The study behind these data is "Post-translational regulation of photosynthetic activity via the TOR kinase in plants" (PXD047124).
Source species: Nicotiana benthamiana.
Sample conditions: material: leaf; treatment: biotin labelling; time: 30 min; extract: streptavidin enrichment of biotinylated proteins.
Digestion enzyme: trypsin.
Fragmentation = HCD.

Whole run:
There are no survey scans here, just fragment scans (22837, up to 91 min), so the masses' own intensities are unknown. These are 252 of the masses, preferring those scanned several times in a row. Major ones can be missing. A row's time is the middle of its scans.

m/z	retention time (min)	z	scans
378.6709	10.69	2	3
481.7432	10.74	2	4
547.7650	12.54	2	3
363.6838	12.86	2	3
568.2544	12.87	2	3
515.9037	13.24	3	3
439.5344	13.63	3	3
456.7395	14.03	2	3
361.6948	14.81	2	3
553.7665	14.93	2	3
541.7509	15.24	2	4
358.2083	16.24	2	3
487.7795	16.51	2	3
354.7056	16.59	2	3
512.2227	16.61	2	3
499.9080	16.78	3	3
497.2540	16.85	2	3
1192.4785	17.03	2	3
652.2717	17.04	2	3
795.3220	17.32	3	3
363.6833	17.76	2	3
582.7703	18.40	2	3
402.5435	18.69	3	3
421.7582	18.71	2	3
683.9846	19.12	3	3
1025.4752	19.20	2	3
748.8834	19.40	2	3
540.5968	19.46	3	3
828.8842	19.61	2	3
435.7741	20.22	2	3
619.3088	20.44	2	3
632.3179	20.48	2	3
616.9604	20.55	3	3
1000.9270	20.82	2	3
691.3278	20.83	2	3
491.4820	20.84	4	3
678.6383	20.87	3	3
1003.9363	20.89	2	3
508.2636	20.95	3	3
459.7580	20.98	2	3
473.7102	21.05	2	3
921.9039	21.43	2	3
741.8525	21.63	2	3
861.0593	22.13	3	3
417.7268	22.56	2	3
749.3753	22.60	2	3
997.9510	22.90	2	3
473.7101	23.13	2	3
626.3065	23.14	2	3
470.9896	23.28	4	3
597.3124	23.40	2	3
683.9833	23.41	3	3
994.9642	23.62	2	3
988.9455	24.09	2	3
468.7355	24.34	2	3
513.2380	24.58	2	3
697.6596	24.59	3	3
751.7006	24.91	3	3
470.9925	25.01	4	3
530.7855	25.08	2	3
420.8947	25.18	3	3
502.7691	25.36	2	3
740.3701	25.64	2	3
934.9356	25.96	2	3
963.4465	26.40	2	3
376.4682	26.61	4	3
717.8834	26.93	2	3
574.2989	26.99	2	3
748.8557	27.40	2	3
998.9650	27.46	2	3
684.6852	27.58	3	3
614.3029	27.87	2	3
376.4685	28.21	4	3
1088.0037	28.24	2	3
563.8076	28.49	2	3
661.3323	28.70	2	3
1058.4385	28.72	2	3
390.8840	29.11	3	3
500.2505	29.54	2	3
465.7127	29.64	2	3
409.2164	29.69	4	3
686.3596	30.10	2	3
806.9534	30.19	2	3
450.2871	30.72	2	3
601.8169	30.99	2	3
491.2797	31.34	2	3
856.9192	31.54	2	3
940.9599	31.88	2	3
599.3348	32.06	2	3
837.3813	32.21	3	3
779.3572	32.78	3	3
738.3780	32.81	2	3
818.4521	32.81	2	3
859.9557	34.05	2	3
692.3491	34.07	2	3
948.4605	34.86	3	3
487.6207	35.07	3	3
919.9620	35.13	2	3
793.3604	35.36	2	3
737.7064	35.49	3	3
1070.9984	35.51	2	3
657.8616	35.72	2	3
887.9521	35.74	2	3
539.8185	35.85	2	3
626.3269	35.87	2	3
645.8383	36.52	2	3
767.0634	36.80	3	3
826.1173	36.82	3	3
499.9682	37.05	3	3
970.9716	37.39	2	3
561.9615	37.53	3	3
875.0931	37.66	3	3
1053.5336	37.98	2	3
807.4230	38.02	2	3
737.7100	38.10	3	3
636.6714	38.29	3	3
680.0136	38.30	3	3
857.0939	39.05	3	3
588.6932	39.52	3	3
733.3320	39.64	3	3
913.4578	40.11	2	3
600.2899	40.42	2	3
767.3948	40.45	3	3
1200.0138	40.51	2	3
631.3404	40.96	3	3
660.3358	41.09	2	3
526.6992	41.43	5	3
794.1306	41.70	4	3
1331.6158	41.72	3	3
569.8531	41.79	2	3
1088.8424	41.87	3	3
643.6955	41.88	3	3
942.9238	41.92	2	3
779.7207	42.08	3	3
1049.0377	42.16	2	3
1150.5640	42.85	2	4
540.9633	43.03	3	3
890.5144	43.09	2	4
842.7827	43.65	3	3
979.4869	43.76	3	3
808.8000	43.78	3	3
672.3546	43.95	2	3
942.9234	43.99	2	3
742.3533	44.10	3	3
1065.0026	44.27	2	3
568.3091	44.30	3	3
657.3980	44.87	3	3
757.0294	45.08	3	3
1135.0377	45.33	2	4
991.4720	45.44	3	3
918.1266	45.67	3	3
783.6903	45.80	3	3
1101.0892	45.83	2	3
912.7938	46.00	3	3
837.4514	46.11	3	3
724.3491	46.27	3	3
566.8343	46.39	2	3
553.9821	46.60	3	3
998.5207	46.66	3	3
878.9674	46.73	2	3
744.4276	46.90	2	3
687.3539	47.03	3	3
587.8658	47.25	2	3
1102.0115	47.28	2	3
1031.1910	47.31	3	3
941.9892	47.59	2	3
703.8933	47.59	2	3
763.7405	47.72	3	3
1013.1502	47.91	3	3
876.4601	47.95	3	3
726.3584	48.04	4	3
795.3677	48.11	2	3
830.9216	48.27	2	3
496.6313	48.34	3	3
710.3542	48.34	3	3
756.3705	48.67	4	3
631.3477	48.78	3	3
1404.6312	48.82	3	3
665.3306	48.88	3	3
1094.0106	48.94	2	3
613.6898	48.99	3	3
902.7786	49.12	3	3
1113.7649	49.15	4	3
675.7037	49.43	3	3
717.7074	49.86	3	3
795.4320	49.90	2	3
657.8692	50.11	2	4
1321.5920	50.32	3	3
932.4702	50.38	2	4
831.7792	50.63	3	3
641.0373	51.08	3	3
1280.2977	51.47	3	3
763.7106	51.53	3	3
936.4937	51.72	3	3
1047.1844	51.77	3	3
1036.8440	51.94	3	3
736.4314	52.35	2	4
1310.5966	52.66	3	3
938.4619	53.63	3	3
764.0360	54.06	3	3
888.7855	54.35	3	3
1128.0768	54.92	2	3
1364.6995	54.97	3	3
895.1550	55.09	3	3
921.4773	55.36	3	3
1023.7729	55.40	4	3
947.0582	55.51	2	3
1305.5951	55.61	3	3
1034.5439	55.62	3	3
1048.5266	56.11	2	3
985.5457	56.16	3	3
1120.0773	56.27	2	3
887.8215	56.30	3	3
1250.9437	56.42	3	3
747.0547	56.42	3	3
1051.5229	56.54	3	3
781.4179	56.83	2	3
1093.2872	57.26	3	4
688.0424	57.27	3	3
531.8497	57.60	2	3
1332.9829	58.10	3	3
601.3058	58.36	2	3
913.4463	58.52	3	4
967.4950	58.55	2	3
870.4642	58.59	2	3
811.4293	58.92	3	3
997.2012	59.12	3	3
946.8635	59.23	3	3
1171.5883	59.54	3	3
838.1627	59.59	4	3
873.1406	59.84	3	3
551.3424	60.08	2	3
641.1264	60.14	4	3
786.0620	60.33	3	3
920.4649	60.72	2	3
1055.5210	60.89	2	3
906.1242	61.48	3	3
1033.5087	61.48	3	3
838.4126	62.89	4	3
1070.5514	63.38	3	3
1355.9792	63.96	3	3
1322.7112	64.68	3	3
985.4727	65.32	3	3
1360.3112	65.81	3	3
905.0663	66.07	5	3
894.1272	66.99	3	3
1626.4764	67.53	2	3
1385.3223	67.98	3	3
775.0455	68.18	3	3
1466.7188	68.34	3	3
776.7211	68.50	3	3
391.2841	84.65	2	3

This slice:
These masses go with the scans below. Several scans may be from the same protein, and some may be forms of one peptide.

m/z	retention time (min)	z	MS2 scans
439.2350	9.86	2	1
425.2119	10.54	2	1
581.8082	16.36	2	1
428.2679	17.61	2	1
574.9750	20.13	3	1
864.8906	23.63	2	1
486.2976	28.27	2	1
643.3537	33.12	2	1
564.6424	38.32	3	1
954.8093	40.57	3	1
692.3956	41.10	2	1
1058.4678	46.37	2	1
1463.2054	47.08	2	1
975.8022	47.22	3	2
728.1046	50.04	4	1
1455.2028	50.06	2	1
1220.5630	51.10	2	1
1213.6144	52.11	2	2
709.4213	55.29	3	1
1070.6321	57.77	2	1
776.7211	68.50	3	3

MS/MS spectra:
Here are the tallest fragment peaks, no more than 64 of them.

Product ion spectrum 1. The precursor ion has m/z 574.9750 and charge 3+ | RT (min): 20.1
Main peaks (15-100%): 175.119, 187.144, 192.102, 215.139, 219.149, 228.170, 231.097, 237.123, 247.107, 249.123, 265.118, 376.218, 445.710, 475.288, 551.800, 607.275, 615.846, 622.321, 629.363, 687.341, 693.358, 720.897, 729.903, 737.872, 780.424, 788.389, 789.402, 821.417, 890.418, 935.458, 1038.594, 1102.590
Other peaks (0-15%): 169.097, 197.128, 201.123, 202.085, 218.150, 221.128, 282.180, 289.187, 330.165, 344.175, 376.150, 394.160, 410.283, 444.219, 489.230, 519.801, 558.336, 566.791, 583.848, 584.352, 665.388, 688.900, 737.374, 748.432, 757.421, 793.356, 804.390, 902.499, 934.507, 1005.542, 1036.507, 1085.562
Ion assignments: y(2) +AK = 218.150 | y(3) +A = 289.187 | y(4) +S = 376.218 | y(5) +V = 475.288 | y(6) +M(+15.99) = 622.321 | y(7) +A = 693.358 | y(8) +Q = 821.417 | y(9) +L = 934.507 | y(10) +A = 1005.542 | y(11) +P = 1102.590 | y(11)^2 = 551.800 | y(12)^2 +K = 615.846 | y(13)^2 +V = 665.388 | y(14)^2 +E = 729.903 | y(15)^2 +T = 780.424 | b(2) +YT = 265.118 | b(3) +E = 394.160 | b(8) = 902.499 | y(2)-NH3 = 201.123 | y(7)-CH4SO = 629.363 | y(8)-CH4SO = 757.421 | y(8)-NH3 = 804.390 | y(11)-CH4SO = 1038.594 | y(11)-NH3 = 1085.562 | y(11)-CH4SO^2 = 519.801 | y(12)-CH4SO^2 = 583.848 | y(14)-H2O^2 = 720.897 | y(15)-CH4SO^2 = 748.432 | b(2)-H2O = 247.107 | b(3)-H2O = 376.150 | a(2) = 237.123 | int(PA) = 169.097 | int(VK) = 228.170 | int(TE) = 231.097 | int(PAL) = 282.180 | int(TEV) = 330.165 | y(12)-CH4SO^2 iso1 = 584.352
Top candidate: YTEVKPALQAM(+15.99)VSAAK (0.99)
From: 5-methyltetrahydropteroyltriglutamate--homocysteine S-methyltransferase (LOC104249971, A0A1U7YNZ6, Nicotiana sylvestris)

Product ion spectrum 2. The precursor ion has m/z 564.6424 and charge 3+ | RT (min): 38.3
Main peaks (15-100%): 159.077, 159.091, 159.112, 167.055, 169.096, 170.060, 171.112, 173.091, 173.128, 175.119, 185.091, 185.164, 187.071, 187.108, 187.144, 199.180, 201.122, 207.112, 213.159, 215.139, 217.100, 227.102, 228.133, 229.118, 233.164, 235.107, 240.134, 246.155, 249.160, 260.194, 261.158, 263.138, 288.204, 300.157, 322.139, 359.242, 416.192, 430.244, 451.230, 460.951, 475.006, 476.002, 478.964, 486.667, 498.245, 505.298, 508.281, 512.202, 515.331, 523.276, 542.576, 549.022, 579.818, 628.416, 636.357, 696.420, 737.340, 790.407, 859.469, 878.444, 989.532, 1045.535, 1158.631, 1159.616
Ion assignments: y(1) +R = 175.119 | y(2) +A = 246.155 | y(3) +L = 359.242 | y(6) +SHL = 696.420 | y(7) +Y = 859.469 | y(7)^2 = 430.244 | y(9) +GE = 1045.535 | y(9)^2 = 523.276 | y(10) +L = 1158.631 | y(10)^2 = 579.818 | y(11)^2 +I = 636.357 | b(2) +VS = 187.108 | b(2)-H2O = 169.096 | b(3)-H2O = 240.134 | a(2) = 159.112 | int(LGE) = 300.157 | int(SAY) = 322.139
Top candidate: VSAYILGEYSHLLAR (0.99)
From: AP-2 complex subunit alpha (LOC104245312, A0A1U7YIX0, Nicotiana sylvestris)

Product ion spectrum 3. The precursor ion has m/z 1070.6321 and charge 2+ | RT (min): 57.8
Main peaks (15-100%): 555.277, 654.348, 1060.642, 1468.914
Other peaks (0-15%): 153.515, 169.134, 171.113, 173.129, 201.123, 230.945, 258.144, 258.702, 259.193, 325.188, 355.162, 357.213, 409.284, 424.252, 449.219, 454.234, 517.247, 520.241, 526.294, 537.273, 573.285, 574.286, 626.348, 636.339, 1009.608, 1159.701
Ion assignments: y(10) = 1060.642 | y(11) +V = 1159.701 | y(14) +PVL = 1468.914 | b(2) +SL = 201.123 | b(3) +G = 258.144 | b(4) +V = 357.213 | b(6) +DT = 573.285 | b(5)-H2O = 454.234 | b(6)-H2O = 555.277 | b(7)-H2O = 654.348 | a(2) = 173.129 | int(LG) = 171.113
Top candidate: SLGVDTVPVLVGPVSFLLLSK (0.90)
From: a variant or close relative of 5-methyltetrahydropteroyltriglutamate--homocysteine S-methyltransferase (LOC104249971, A0A1U7YNZ6, Nicotiana sylvestris)

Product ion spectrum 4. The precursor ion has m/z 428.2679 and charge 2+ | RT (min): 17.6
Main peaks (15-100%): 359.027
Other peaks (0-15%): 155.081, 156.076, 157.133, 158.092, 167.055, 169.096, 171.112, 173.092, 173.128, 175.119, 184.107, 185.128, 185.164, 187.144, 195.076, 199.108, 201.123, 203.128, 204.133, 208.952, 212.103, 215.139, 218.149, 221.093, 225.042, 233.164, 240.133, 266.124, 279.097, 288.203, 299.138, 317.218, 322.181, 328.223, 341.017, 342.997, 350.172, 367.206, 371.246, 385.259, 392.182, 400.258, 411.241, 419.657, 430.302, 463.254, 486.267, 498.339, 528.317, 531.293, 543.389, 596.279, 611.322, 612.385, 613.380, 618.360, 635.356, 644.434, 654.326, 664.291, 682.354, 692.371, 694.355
Ion assignments: y(2) +AK = 218.149 | y(3) +V = 317.218 | y(4) +L = 430.302 | y(5) +I = 543.389 | y(6) +T = 644.434 | y(7)^2 +P = 371.246 | b(2) +NP = 212.103 | y(2)-NH3 = 201.123 | b(2)-NH3 = 195.076 | a(2) = 184.107
Top candidate: NPTILVAK (0.99)
From: alpha-glucan, water dikinase (LOC104225269, A0A1U7W5M0, Nicotiana sylvestris)

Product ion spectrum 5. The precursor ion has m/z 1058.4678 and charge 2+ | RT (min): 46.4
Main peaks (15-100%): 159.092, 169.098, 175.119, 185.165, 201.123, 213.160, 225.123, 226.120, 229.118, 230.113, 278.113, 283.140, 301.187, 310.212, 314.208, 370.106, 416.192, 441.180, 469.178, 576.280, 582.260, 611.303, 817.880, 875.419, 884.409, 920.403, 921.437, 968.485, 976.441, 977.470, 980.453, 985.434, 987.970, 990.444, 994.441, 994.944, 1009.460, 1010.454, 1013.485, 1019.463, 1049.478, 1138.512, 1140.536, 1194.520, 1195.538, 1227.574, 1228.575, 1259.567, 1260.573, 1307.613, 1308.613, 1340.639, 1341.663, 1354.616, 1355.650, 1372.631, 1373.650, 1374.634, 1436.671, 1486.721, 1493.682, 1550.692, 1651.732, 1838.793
Ion assignments: y(1) +R = 175.119 | y(5) = 611.303 | y(7) +TY = 875.419 | y(8) +D = 990.444 | y(10) +GF = 1194.520 | y(11) +I = 1307.613 | y(12) +E = 1436.671 | y(13) +G = 1493.682 | y(14) +G = 1550.692 | y(17)^2 +NWT = 976.441 | b(2) +YN = 278.113 | b(14) = 1651.732 | y(15)-NH3^2 = 817.880 | prec-NH3^2 = 1049.478 | imm(W) = 159.092 | y(11) iso1 = 1308.613
Top candidate: YNWTGGEIGFDTYFSMAR with an M+1 precursor (0.99)
From: 5-methyltetrahydropteroyltriglutamate--homocysteine S-methyltransferase (LOC104249971, A0A1U7YNZ6, Nicotiana sylvestris)

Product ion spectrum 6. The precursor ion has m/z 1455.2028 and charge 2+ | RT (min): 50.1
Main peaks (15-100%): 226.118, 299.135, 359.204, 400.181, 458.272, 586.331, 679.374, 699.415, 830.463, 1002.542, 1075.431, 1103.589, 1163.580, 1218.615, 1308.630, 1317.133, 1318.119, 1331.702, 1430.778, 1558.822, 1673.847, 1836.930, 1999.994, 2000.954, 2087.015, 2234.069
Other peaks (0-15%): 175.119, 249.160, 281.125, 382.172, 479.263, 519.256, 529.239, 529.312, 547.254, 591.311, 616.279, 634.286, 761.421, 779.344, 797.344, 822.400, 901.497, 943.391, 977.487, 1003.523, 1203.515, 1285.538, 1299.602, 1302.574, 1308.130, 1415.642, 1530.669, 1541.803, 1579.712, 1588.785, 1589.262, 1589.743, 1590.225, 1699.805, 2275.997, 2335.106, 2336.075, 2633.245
Ion assignments: y(1) +R = 175.119 | y(3) +PS = 359.204 | y(4) +V = 458.272 | y(5) +A = 529.312 | y(6) +G = 586.331 | y(7) +L = 699.415 | y(8) +M = 830.463 | y(9) +A = 901.497 | y(10) +T = 1002.542 | y(11) +T = 1103.589 | y(12) +D = 1218.615 | y(13) +L = 1331.702 | y(14) +V = 1430.778 | y(15) +Q = 1558.822 | y(16) +D = 1673.847 | y(17) +Y = 1836.930 | y(18) +Y = 1999.994 | y(19) +S = 2087.015 | y(20) +F = 2234.069 | y(21) +T = 2335.106 | y(24) +PSN = 2633.245 | y(24)^2 = 1317.133 | y(15)-NH3 = 1541.803 | y(24)-H2O^2 = 1308.130 | y(24)-NH3^2 = 1308.630 | a(2) = 249.160 | int(PSN-H2O) = 281.125 | int(PSN) = 299.135 | int(PSNT) = 400.181 | int(PSNTF) = 547.254 | int(PSNTFS) = 634.286
Top candidate: YIPSNTFSYYDQVLDTTAMLGAVPSR (0.99)
From: 5-methyltetrahydropteroyltriglutamate--homocysteine S-methyltransferase (LOC104249971, A0A1U7YNZ6, Nicotiana sylvestris)

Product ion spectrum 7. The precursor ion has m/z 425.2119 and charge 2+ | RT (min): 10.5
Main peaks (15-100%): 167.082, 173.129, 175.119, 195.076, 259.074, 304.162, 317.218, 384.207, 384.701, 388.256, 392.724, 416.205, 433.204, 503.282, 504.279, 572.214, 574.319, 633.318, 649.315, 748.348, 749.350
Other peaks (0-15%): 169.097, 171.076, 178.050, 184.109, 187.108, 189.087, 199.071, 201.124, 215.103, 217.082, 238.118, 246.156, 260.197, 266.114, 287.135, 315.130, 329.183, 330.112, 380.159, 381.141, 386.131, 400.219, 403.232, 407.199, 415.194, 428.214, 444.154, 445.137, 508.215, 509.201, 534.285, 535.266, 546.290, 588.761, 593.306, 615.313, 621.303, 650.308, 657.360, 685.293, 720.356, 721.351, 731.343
Ion assignments: y(2) +IK = 260.197 | y(3) +G = 317.218 | y(4) +A = 388.256 | y(5) +D = 503.282 | y(6) +A = 574.319 | y(7) +M(+15.99) = 721.351 | y(7)-CH4SO = 657.360 | b(2)-NH3 = 259.074 | b(3)-NH3 = 330.112 | b(4)-H2O = 444.154 | b(4)-NH3 = 445.137 | b(6)-H2O = 572.214 | b(7)-H2O = 685.293 | prec-H2O^2 = 416.205 | int(ADAG) = 315.130
Top candidate: QM(+15.99)ADAGIK (0.99)
From: 5-methyltetrahydropteroyltriglutamate--homocysteine S-methyltransferase (LOC104249971, A0A1U7YNZ6, Nicotiana sylvestris)
Likely interfering peptide: ESSLEER, 2+, precursor 425.20. Ions: y(1) = 175.119 | b(2) = 217.082 | y(2) = 304.162 | y(3) = 433.204 | y(4) = 546.290 | y(5) = 633.318 | y(6) = 720.356

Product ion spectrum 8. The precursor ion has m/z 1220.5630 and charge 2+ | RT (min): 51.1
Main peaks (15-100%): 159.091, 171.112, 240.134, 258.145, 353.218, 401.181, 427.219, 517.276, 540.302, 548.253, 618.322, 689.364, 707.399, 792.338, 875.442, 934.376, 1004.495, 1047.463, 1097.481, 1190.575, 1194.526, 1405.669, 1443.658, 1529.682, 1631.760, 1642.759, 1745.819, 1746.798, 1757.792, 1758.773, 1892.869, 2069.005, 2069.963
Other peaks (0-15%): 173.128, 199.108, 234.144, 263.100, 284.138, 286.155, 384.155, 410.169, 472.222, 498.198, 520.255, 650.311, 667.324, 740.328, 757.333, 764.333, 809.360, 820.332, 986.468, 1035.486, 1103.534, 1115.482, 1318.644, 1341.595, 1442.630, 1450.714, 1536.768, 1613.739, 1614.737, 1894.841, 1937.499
Ion assignments: y(2) +SK = 234.144 | y(4) +PW = 517.276 | y(5) +T = 618.322 | y(6) +A = 689.364 | y(7) +W = 875.442 | y(8) +E = 1004.495 | y(9) +V = 1103.534 | y(10) +S = 1190.575 | y(11) +Q = 1318.644 | y(12) +S = 1405.669 | y(14) +PE = 1631.760 | y(15) +N = 1745.819 | y(16) +F = 1892.869 | b(2) +WV = 286.155 | b(3) +D = 401.181 | b(4) +F = 548.253 | b(6) +FN = 809.360 | y(8)-H2O = 986.468 | y(14)-H2O = 1613.739 | y(14)-NH3 = 1614.737 | b(6)-NH3 = 792.338 | a(4) = 520.255 | int(TP-CO) = 171.112 | int(TP) = 199.108 | int(DF) = 263.100 | int(PW) = 284.138 | int(DFF) = 410.169 | int(TPWS) = 472.222 | imm(W) = 159.091
Top candidate: WVDFFNPESQSVEWATPWSK (0.99)
From: Chlorophyll a-b binding protein, chloroplastic (LOC104221518, A0A1U7W9G7, Nicotiana sylvestris)

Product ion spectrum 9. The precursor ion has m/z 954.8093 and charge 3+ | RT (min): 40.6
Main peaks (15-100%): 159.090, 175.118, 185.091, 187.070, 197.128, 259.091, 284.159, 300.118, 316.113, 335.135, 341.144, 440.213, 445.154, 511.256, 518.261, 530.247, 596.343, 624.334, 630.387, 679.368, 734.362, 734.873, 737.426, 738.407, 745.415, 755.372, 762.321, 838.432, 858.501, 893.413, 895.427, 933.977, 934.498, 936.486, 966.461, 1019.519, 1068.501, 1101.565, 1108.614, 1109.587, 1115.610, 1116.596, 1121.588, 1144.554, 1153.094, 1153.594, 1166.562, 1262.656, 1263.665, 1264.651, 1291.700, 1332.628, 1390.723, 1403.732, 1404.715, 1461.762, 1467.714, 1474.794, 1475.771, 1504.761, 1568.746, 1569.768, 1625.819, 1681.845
Ion assignments: y(1) +R = 175.118 | y(10) = 1108.614 | y(13) +PDM(+15.99) = 1467.714 | y(13)^2 = 734.362 | y(14) +T = 1568.746 | y(15) +I = 1681.845 | y(22)^2 = 1153.094 | b(2) +GE = 187.070 | b(3) +E = 316.113 | b(4) +E = 445.154 | y(14)-CH4SO = 1504.761 | int(PDGA) = 341.144 | int(PDGAV) = 440.213 | y(22)^2 iso1 = 1153.594
Top candidate: GEEEIPDGAVALITPDM(+15.99)PDVLSHVSVR (0.90)
From: alpha-glucan, water dikinase (LOC104225269, A0A1U7W5M0, Nicotiana sylvestris)

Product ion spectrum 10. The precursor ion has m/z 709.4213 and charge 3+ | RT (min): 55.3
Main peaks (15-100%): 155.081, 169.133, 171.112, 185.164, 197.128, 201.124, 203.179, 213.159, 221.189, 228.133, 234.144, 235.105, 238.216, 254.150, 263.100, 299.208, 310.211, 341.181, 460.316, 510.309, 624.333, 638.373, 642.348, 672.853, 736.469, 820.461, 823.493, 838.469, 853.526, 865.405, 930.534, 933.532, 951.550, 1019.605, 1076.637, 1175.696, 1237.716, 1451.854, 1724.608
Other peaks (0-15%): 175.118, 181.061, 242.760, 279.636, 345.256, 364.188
Ion assignments: y(2) +SK = 234.144 | y(4) +LL = 460.316 | y(6) +YL = 736.469 | y(7) +S = 823.493 | y(9) +PV = 1019.605 | y(9)^2 = 510.309 | y(10) +G = 1076.637 | y(11) +V = 1175.696 | b(2) +GL = 171.112 | b(3) +G = 228.133 | b(7) = 642.348 | b(9) +PV = 838.469 | b(10) +L = 951.550 | b(7)-H2O = 624.333 | b(9)-H2O = 820.461 | b(10)-H2O = 933.532 | int(GP) = 155.081 | int(VP-CO) = 169.133 | int(VL-CO) = 185.164 | int(VP) = 197.128 | int(TV) = 201.124 | int(VL) = 213.159 | int(VGP) = 254.150 | int(PVL) = 310.211 | int(GPVS) = 341.181 | int(SYL) = 364.188
Top candidate: GLGVDTVPVLVGPVSYLLLSK (0.99)
From: a variant or close relative of 5-methyltetrahydropteroyltriglutamate--homocysteine S-methyltransferase (LOC104249971, A0A1U7YNZ6, Nicotiana sylvestris)

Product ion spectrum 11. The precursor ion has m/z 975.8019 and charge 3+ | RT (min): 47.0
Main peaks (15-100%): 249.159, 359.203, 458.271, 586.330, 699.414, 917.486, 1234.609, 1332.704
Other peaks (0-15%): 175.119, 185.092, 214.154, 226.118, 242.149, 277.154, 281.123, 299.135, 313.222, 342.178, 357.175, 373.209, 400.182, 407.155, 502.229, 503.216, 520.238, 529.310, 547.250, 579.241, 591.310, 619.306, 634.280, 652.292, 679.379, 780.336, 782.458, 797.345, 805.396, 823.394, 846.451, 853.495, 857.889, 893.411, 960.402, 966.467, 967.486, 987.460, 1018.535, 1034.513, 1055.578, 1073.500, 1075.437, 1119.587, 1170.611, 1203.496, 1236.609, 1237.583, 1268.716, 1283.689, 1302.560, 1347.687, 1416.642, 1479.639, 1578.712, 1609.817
Relative to scan 6, this peptide measures about 15.99 Da heavier. The peaks in common include that scan's y(1), y(3), y(4), y(5), y(6) and y(7). Shifted by that mass: scan 6's y(8) to 846.451, y(9) to 917.486, y(10) to 1018.535, y(11) to 1119.587, y(12) to 1234.609.
Ion assignments: y(1) +R = 175.119 | y(3) +PS = 359.203 | y(4) +V = 458.271 | y(5) +A = 529.310 | y(6) +G = 586.330 | y(7) +L = 699.414 | y(8) +M(+15.99) = 846.451 | y(9) +A = 917.486 | y(10) +T = 1018.535 | y(11) +T = 1119.587 | y(12) +D = 1234.609 | y(13) +L = 1347.687 | b(2) +YI = 277.154 | b(7) = 823.394 | b(9) +SY = 1073.500 | b(12) +YDQ = 1479.639 | b(13) +V = 1578.712 | y(3)-NH3 = 342.178 | y(11)-CH4SO = 1055.578 | y(12)-CH4SO = 1170.611 | y(13)-CH4SO = 1283.689 | b(8)-NH3 = 893.411 | a(2) = 249.159 | int(PS) = 185.092 | int(LGA) = 242.149 | int(PSN-H2O) = 281.123 | int(PSN) = 299.135 | int(PSNT) = 400.182 | int(YDQ) = 407.155 | int(PSNTF) = 547.250 | int(PSNTFS) = 634.280
Top candidate: YIPSNTFSYYDQVLDTTAM(+15.99)LGAVPSR (0.99)
From: 5-methyltetrahydropteroyltriglutamate--homocysteine S-methyltransferase (LOC104249971, A0A1U7YNZ6, Nicotiana sylvestris)

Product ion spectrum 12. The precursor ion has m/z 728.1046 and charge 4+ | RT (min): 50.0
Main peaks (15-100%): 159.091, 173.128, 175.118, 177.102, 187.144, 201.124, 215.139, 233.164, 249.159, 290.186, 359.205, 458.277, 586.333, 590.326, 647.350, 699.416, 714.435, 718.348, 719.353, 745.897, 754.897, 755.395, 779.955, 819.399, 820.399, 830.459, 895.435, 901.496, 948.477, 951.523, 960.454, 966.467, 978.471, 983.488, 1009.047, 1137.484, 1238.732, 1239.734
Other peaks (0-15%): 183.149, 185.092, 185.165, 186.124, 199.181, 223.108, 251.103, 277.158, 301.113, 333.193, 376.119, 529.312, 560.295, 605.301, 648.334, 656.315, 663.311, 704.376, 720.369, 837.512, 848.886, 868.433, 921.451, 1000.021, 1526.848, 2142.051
The same neutral mass as scan 6, at another charge and at about the same time. The peaks in common include that scan's y(1), y(3), y(4), y(5), y(6), y(7), y(8) and y(9).
Ion assignments: y(1) +R = 175.118 | y(3) +PS = 359.205 | y(4) +V = 458.277 | y(5) +A = 529.312 | y(6) +G = 586.333 | y(7) +L = 699.416 | y(8) +M = 830.459 | y(9) +A = 901.496 | b(2) +YI = 277.158 | a(2) = 249.159
Top candidate: YIPSNTFSYYDQVLDTTAMLGAVPSR (0.85)
From: 5-methyltetrahydropteroyltriglutamate--homocysteine S-methyltransferase (LOC104249971, A0A1U7YNZ6, Nicotiana sylvestris)

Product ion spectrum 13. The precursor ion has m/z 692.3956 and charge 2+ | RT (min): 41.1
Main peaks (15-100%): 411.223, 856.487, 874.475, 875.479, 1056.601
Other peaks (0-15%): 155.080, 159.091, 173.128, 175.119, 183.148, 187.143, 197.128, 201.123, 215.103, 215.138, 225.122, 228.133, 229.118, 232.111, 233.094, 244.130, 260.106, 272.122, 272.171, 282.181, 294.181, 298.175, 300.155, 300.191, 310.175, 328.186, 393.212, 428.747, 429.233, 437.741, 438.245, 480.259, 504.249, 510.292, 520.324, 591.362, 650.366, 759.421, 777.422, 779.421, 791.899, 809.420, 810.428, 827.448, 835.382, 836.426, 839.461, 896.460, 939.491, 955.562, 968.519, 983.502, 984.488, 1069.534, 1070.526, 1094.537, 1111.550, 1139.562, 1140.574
Ion assignments: y(1) +R = 175.119 | y(2) +P = 272.171 | y(8) = 856.487 | y(8)^2 = 428.747 | y(9) +V = 955.562 | y(10) +T = 1056.601 | b(2) +(+42.01)-AT = 215.103 | b(3) +L = 328.186 | b(4) +T = 429.233 | y(8)-NH3 = 839.461 | b(3)-H2O = 310.175 | b(4)-H2O = 411.223 | b(5)-H2O = 510.292 | a(3) = 300.191 | int(TV-CO) = 173.128 | int(TL-CO) = 187.143 | int(VP) = 197.128 | int(TV) = 201.123 | int(TL) = 215.138 | int(TVP) = 298.175
Top candidate: (+42.01)-ATLTVPSVLTSPR (0.99)
From: Annexin (LOC104228987, A0A1U7WIT7, Nicotiana sylvestris)

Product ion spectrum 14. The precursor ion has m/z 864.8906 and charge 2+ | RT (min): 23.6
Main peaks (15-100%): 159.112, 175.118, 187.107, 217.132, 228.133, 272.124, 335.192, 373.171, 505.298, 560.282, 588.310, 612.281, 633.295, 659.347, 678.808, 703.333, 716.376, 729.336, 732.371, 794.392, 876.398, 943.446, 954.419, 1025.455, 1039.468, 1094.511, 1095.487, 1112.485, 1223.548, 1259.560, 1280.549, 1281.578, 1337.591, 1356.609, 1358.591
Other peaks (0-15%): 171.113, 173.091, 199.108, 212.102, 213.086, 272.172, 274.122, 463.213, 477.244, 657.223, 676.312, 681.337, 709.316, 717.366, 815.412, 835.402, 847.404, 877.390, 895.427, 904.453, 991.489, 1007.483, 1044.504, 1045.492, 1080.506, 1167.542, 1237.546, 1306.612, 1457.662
Ion assignments: y(3) +TSK = 335.192 | y(5) +GL = 505.298 | y(8) +SSD = 794.392 | y(9) +C(+57.02) = 954.419 | y(10) +A = 1025.455 | y(11) +S = 1112.485 | y(12) +F = 1259.560 | y(13) +P = 1356.609 | y(13)^2 = 678.808 | y(14) +T = 1457.662 | y(14)^2 = 729.336 | b(3) +AAE = 272.124 | b(4) +T = 373.171
Top candidate: AAETPFSAC(+57.02)SSDGLTSK (0.99)
From: alpha-glucan, water dikinase (LOC104225269, A0A1U7W5M0, Nicotiana sylvestris)

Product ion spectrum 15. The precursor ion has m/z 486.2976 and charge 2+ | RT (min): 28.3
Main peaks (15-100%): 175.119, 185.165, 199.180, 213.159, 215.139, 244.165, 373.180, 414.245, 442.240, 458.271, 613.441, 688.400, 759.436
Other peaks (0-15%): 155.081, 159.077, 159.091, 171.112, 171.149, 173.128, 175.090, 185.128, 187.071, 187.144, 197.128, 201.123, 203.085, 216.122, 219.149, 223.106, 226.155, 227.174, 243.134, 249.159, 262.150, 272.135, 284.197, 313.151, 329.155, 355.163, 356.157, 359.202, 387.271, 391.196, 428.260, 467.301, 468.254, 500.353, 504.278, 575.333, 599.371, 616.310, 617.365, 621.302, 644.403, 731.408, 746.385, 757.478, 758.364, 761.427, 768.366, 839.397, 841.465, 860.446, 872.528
Ion assignments: y(1) +R = 175.119 | y(2) +S = 262.150 | y(3) +E = 391.196 | y(4) +L = 504.278 | y(5) +L = 617.365 | y(6) +A = 688.400 | y(7) +A = 759.436 | y(8) +L = 872.528 | b(2) +VL = 213.159 | b(3) +A = 284.197 | y(3)-H2O = 373.180 | a(2) = 185.165
Top candidate: VLAALLESR (0.99)
From: Lon protease homolog, mitochondrial (LOC104228685, A0A1U7WZ54, Nicotiana sylvestris)

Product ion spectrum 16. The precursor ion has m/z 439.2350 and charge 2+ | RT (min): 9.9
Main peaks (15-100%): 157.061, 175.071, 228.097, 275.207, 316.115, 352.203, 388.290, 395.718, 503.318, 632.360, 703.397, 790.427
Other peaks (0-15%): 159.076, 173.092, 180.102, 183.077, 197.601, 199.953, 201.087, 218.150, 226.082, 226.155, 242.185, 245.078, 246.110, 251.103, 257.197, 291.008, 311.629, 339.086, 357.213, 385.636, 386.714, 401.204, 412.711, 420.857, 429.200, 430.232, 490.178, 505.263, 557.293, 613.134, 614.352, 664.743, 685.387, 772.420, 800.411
Ion assignments: y(2) +KK = 275.207 | y(3) +L = 388.290 | y(4) +D = 503.318 | y(5) +E = 632.360 | y(6) +A = 703.397 | y(6)^2 = 352.203 | y(7) +S = 790.427 | y(7)^2 = 395.718 | b(2) +SS = 175.071 | b(3) +A = 246.110 | b(5) +ED = 490.178 | y(2)-H2O = 257.197 | y(5)-H2O = 614.352 | y(6)-H2O = 685.387 | y(7)-H2O = 772.420 | y(7)-H2O^2 = 386.714 | b(2)-H2O = 157.061 | b(3)-H2O = 228.097 | prec-H2O^2 = 430.232 | int(SA) = 159.076 | int(AE-CO) = 173.092 | int(AE-H2O) = 183.077 | int(AE) = 201.087 | int(LK) = 242.185 | int(ED) = 245.078 | int(AED) = 316.115 | int(DLK) = 357.213 | int(AEDL) = 429.200
Top candidate: SSAEDLKK (0.99)
From: 5-methyltetrahydropteroyltriglutamate--homocysteine S-methyltransferase (LOC104249971, A0A1U7YNZ6, Nicotiana sylvestris)

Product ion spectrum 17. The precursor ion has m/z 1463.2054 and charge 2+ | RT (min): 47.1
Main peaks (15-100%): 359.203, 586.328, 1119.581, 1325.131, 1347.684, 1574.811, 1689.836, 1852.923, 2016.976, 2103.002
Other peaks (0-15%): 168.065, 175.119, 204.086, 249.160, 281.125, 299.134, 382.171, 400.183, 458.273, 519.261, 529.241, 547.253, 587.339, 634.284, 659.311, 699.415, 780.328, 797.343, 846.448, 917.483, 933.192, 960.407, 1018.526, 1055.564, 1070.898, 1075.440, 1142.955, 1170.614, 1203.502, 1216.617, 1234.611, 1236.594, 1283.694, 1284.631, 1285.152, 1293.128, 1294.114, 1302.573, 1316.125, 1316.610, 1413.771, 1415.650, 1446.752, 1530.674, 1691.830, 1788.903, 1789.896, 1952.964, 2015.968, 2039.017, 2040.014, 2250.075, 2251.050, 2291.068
Same neutral mass as scan 11, in a different charge state and at about the same time. Shared peaks include scan 11's y(6), y(7), y(8), y(9), y(10), y(11), y(12) and y(13).
Ion assignments: y(1) +R = 175.119 | y(3) +PS = 359.203 | y(4) +V = 458.273 | y(6) +GA = 586.328 | y(7) +L = 699.415 | y(8) +M(+15.99) = 846.448 | y(9) +A = 917.483 | y(10) +T = 1018.526 | y(11) +T = 1119.581 | y(12) +D = 1234.611 | y(13) +L = 1347.684 | y(14) +V = 1446.752 | y(15) +Q = 1574.811 | y(16) +D = 1689.836 | y(17) +Y = 1852.923 | y(18) +Y = 2015.968 | y(19) +S = 2103.002 | y(20) +F = 2250.075 | y(24)^2 = 1325.131 | y(12)-CH4SO = 1170.614 | y(12)-H2O = 1216.617 | y(13)-CH4SO = 1283.694 | y(17)-CH4SO = 1788.903 | y(24)-CH4SO^2 = 1293.128 | y(24)-H2O^2 = 1316.125 | y(24)-NH3^2 = 1316.610 | b(6)-NH3 = 659.311 | a(2) = 249.160 | int(PSN-H2O) = 281.125 | int(PSN) = 299.134 | int(PSNT) = 400.183 | int(PSNTF) = 547.253 | int(PSNTFS) = 634.284 | y(17)-CH4SO iso1 = 1789.896 | y(18) iso1 = 2016.976
Top candidate: YIPSNTFSYYDQVLDTTAM(+15.99)LGAVPSR (0.99)
From: 5-methyltetrahydropteroyltriglutamate--homocysteine S-methyltransferase (LOC104249971, A0A1U7YNZ6, Nicotiana sylvestris)

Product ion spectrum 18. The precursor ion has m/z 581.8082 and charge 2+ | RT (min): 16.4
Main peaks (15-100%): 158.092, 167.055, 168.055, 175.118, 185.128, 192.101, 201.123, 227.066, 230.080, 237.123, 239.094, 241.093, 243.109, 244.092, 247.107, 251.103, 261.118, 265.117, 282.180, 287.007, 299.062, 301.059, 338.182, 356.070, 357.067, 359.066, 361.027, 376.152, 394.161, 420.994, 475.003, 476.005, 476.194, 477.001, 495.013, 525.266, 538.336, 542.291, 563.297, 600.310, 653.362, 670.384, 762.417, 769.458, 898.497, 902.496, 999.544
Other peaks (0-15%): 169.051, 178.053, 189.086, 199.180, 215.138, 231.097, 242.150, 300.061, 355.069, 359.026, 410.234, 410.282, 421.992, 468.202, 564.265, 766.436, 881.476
Ion assignments: y(2) +QN = 261.118 | y(5) +PAL = 542.291 | y(6) +K = 670.384 | y(7) +V = 769.458 | y(8) +E = 898.497 | y(9) +T = 999.544 | b(2) +YT = 265.117 | b(3) +E = 394.161 | b(8) = 902.496 | y(2)-H2O = 243.109 | y(2)-NH3 = 244.092 | y(5)-NH3 = 525.266 | y(6)-NH3 = 653.362 | y(8)-NH3 = 881.476 | b(2)-H2O = 247.107 | b(3)-H2O = 376.152 | a(2) = 237.123 | int(PAL) = 282.180
Top candidate: YTEVKPALQN (0.99)
From: a variant or close relative of 5-methyltetrahydropteroyltriglutamate--homocysteine S-methyltransferase (LOC104249971, A0A1U7YNZ6, Nicotiana sylvestris)

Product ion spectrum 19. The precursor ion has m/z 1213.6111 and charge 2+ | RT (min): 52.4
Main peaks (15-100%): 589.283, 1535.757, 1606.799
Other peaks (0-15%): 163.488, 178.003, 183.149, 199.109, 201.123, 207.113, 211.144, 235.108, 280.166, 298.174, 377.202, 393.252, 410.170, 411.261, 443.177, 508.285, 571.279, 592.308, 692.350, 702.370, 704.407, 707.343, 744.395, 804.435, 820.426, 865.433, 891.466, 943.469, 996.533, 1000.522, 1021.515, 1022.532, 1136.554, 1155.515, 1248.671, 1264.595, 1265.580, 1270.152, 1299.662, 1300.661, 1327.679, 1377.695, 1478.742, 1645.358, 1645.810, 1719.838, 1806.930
Ion assignments: y(3) +TEK = 377.202 | y(5) +PD = 589.283 | y(6) +I = 702.370 | y(7) +Y = 865.433 | y(9) +GV = 1021.515 | y(10) +D = 1136.554 | y(11) +Q = 1264.595 | y(12) +L = 1377.695 | y(13) +T = 1478.742 | y(14) +G = 1535.757 | y(15) +A = 1606.799 | y(17) +SL = 1806.930 | b(3) +FFD = 410.170 | b(6) +PLS = 707.343 | b(7) +L = 820.426 | b(8) +A = 891.466 | y(5)-H2O = 571.279 | y(19)-NH3^2 = 1000.522 | int(PL-CO) = 183.149 | int(LS) = 201.123 | int(PL) = 211.144 | int(PLSL) = 411.261 | int(PDTE) = 443.177
Top candidate: FFDPLSLAGTLQDGVYIPDTEK (0.99)
From: Chlorophyll a-b binding protein, chloroplastic (LOC104221518, A0A1U7W9G7, Nicotiana sylvestris)

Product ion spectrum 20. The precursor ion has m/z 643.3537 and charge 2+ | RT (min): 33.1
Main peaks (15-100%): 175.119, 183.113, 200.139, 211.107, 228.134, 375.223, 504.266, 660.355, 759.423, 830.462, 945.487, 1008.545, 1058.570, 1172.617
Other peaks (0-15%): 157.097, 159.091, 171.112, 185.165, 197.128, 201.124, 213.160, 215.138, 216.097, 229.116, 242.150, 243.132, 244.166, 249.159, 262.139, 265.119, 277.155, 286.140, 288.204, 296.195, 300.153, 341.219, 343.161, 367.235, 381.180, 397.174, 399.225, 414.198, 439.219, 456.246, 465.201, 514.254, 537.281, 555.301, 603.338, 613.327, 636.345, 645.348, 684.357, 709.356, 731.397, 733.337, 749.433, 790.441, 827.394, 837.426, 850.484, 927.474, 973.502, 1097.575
Ion assignments: y(2) +DK = 262.139 | y(3) +L = 375.223 | y(4) +E = 504.266 | y(5) +V = 603.338 | y(6) +G = 660.355 | y(7) +V = 759.423 | y(8) +A = 830.462 | y(9) +D = 945.487 | y(10) +L = 1058.570 | y(11) +N = 1172.617 | b(2) +LN = 228.134 | b(3) +L = 341.219 | b(4) +D = 456.246 | y(9)-H2O = 927.474 | b(2)-NH3 = 211.107 | b(4)-NH3 = 439.219 | a(2) = 200.139 | int(VG) = 157.097 | int(AV) = 171.112 | int(LD-CO) = 201.124 | int(EL-CO) = 215.138 | int(LD) = 229.116 | int(EL) = 243.132 | int(DAV) = 286.140 | int(LDA) = 300.153 | int(NLD) = 343.161 | int(LDAV) = 399.225 | int(NLDA) = 414.198
Top candidate: LNLDAVGVELDK (0.99)
From: Glutathione reductase (LOC104234154, A0A1U7X1E6, Nicotiana sylvestris)

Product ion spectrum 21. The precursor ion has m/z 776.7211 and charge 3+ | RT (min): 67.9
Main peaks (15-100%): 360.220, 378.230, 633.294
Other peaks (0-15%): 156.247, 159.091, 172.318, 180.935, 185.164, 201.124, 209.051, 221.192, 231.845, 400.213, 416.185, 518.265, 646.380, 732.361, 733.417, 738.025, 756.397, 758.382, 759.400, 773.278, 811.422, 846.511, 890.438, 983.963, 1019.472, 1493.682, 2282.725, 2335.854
Ion assignments: no ion series assigned
Top candidate: unknown

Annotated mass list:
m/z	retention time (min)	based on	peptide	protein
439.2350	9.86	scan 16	SSAEDLKK	5-methyltetrahydropteroyltriglutamate--homocysteine S-methyltransferase (A0A1U7YNZ6)
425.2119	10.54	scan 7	QM(+15.99)ADAGIK	5-methyltetrahydropteroyltriglutamate--homocysteine S-methyltransferase (A0A1U7YNZ6)
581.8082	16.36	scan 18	YTEVKPALQN	a variant or close relative of 5-methyltetrahydropteroyltriglutamate--homocysteine S-methyltransferase (A0A1U7YNZ6)
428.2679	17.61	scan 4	NPTILVAK	alpha-glucan, water dikinase (A0A1U7W5M0)
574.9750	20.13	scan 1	YTEVKPALQAM(+15.99)VSAAK	5-methyltetrahydropteroyltriglutamate--homocysteine S-methyltransferase (A0A1U7YNZ6)
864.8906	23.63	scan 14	AAETPFSAC(+57.02)SSDGLTSK	alpha-glucan, water dikinase (A0A1U7W5M0)
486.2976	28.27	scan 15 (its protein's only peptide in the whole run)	VLAALLESR	Lon protease homolog, mitochondrial (A0A1U7WZ54) (rests on one peptide)
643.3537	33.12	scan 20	LNLDAVGVELDK	Glutathione reductase (A0A1U7X1E6)
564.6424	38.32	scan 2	VSAYILGEYSHLLAR	AP-2 complex subunit alpha (A0A1U7YIX0)
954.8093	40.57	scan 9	GEEEIPDGAVALITPDM(+15.99)PDVLSHVSVR	alpha-glucan, water dikinase (A0A1U7W5M0)
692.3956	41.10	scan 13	(+42.01)-ATLTVPSVLTSPR	Annexin (A0A1U7WIT7)
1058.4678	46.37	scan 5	YNWTGGEIGFDTYFSMAR with an M+1 precursor	5-methyltetrahydropteroyltriglutamate--homocysteine S-methyltransferase (A0A1U7YNZ6)
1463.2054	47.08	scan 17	YIPSNTFSYYDQVLDTTAM(+15.99)LGAVPSR	5-methyltetrahydropteroyltriglutamate--homocysteine S-methyltransferase (A0A1U7YNZ6)
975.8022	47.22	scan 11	YIPSNTFSYYDQVLDTTAM(+15.99)LGAVPSR	5-methyltetrahydropteroyltriglutamate--homocysteine S-methyltransferase (A0A1U7YNZ6)
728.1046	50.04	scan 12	YIPSNTFSYYDQVLDTTAMLGAVPSR	5-methyltetrahydropteroyltriglutamate--homocysteine S-methyltransferase (A0A1U7YNZ6)
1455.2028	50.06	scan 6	YIPSNTFSYYDQVLDTTAMLGAVPSR	5-methyltetrahydropteroyltriglutamate--homocysteine S-methyltransferase (A0A1U7YNZ6)
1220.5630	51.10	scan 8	WVDFFNPESQSVEWATPWSK	Chlorophyll a-b binding protein, chloroplastic (A0A1U7W9G7)
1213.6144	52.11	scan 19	FFDPLSLAGTLQDGVYIPDTEK	Chlorophyll a-b binding protein, chloroplastic (A0A1U7W9G7)
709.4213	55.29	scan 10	GLGVDTVPVLVGPVSYLLLSK	a variant or close relative of 5-methyltetrahydropteroyltriglutamate--homocysteine S-methyltransferase (A0A1U7YNZ6)
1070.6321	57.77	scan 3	SLGVDTVPVLVGPVSFLLLSK	a variant or close relative of 5-methyltetrahydropteroyltriglutamate--homocysteine S-methyltransferase (A0A1U7YNZ6)
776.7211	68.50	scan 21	unassigned	-

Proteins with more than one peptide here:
- Scans 1, 3, 5, 6, 7, 10, 11, 12, 16, 17 and 18: 8 peptides of 5-methyltetrahydropteroyltriglutamate--homocysteine S-methyltransferase (LOC104249971, A0A1U7YNZ6, Nicotiana sylvestris) or of its close relatives.
- Scans 4, 9 and 14: 3 peptides of alpha-glucan, water dikinase (LOC104225269, A0A1U7W5M0, Nicotiana sylvestris). These scans cover residues 487-503, 1068-1075 and 1079-1105 of its 1496 residues.
- Scans 8 and 19: 2 peptides of Chlorophyll a-b binding protein, chloroplastic (LOC104221518, A0A1U7W9G7, Nicotiana sylvestris). These scans cover residues 160-179 and 198-219 of its 257 residues.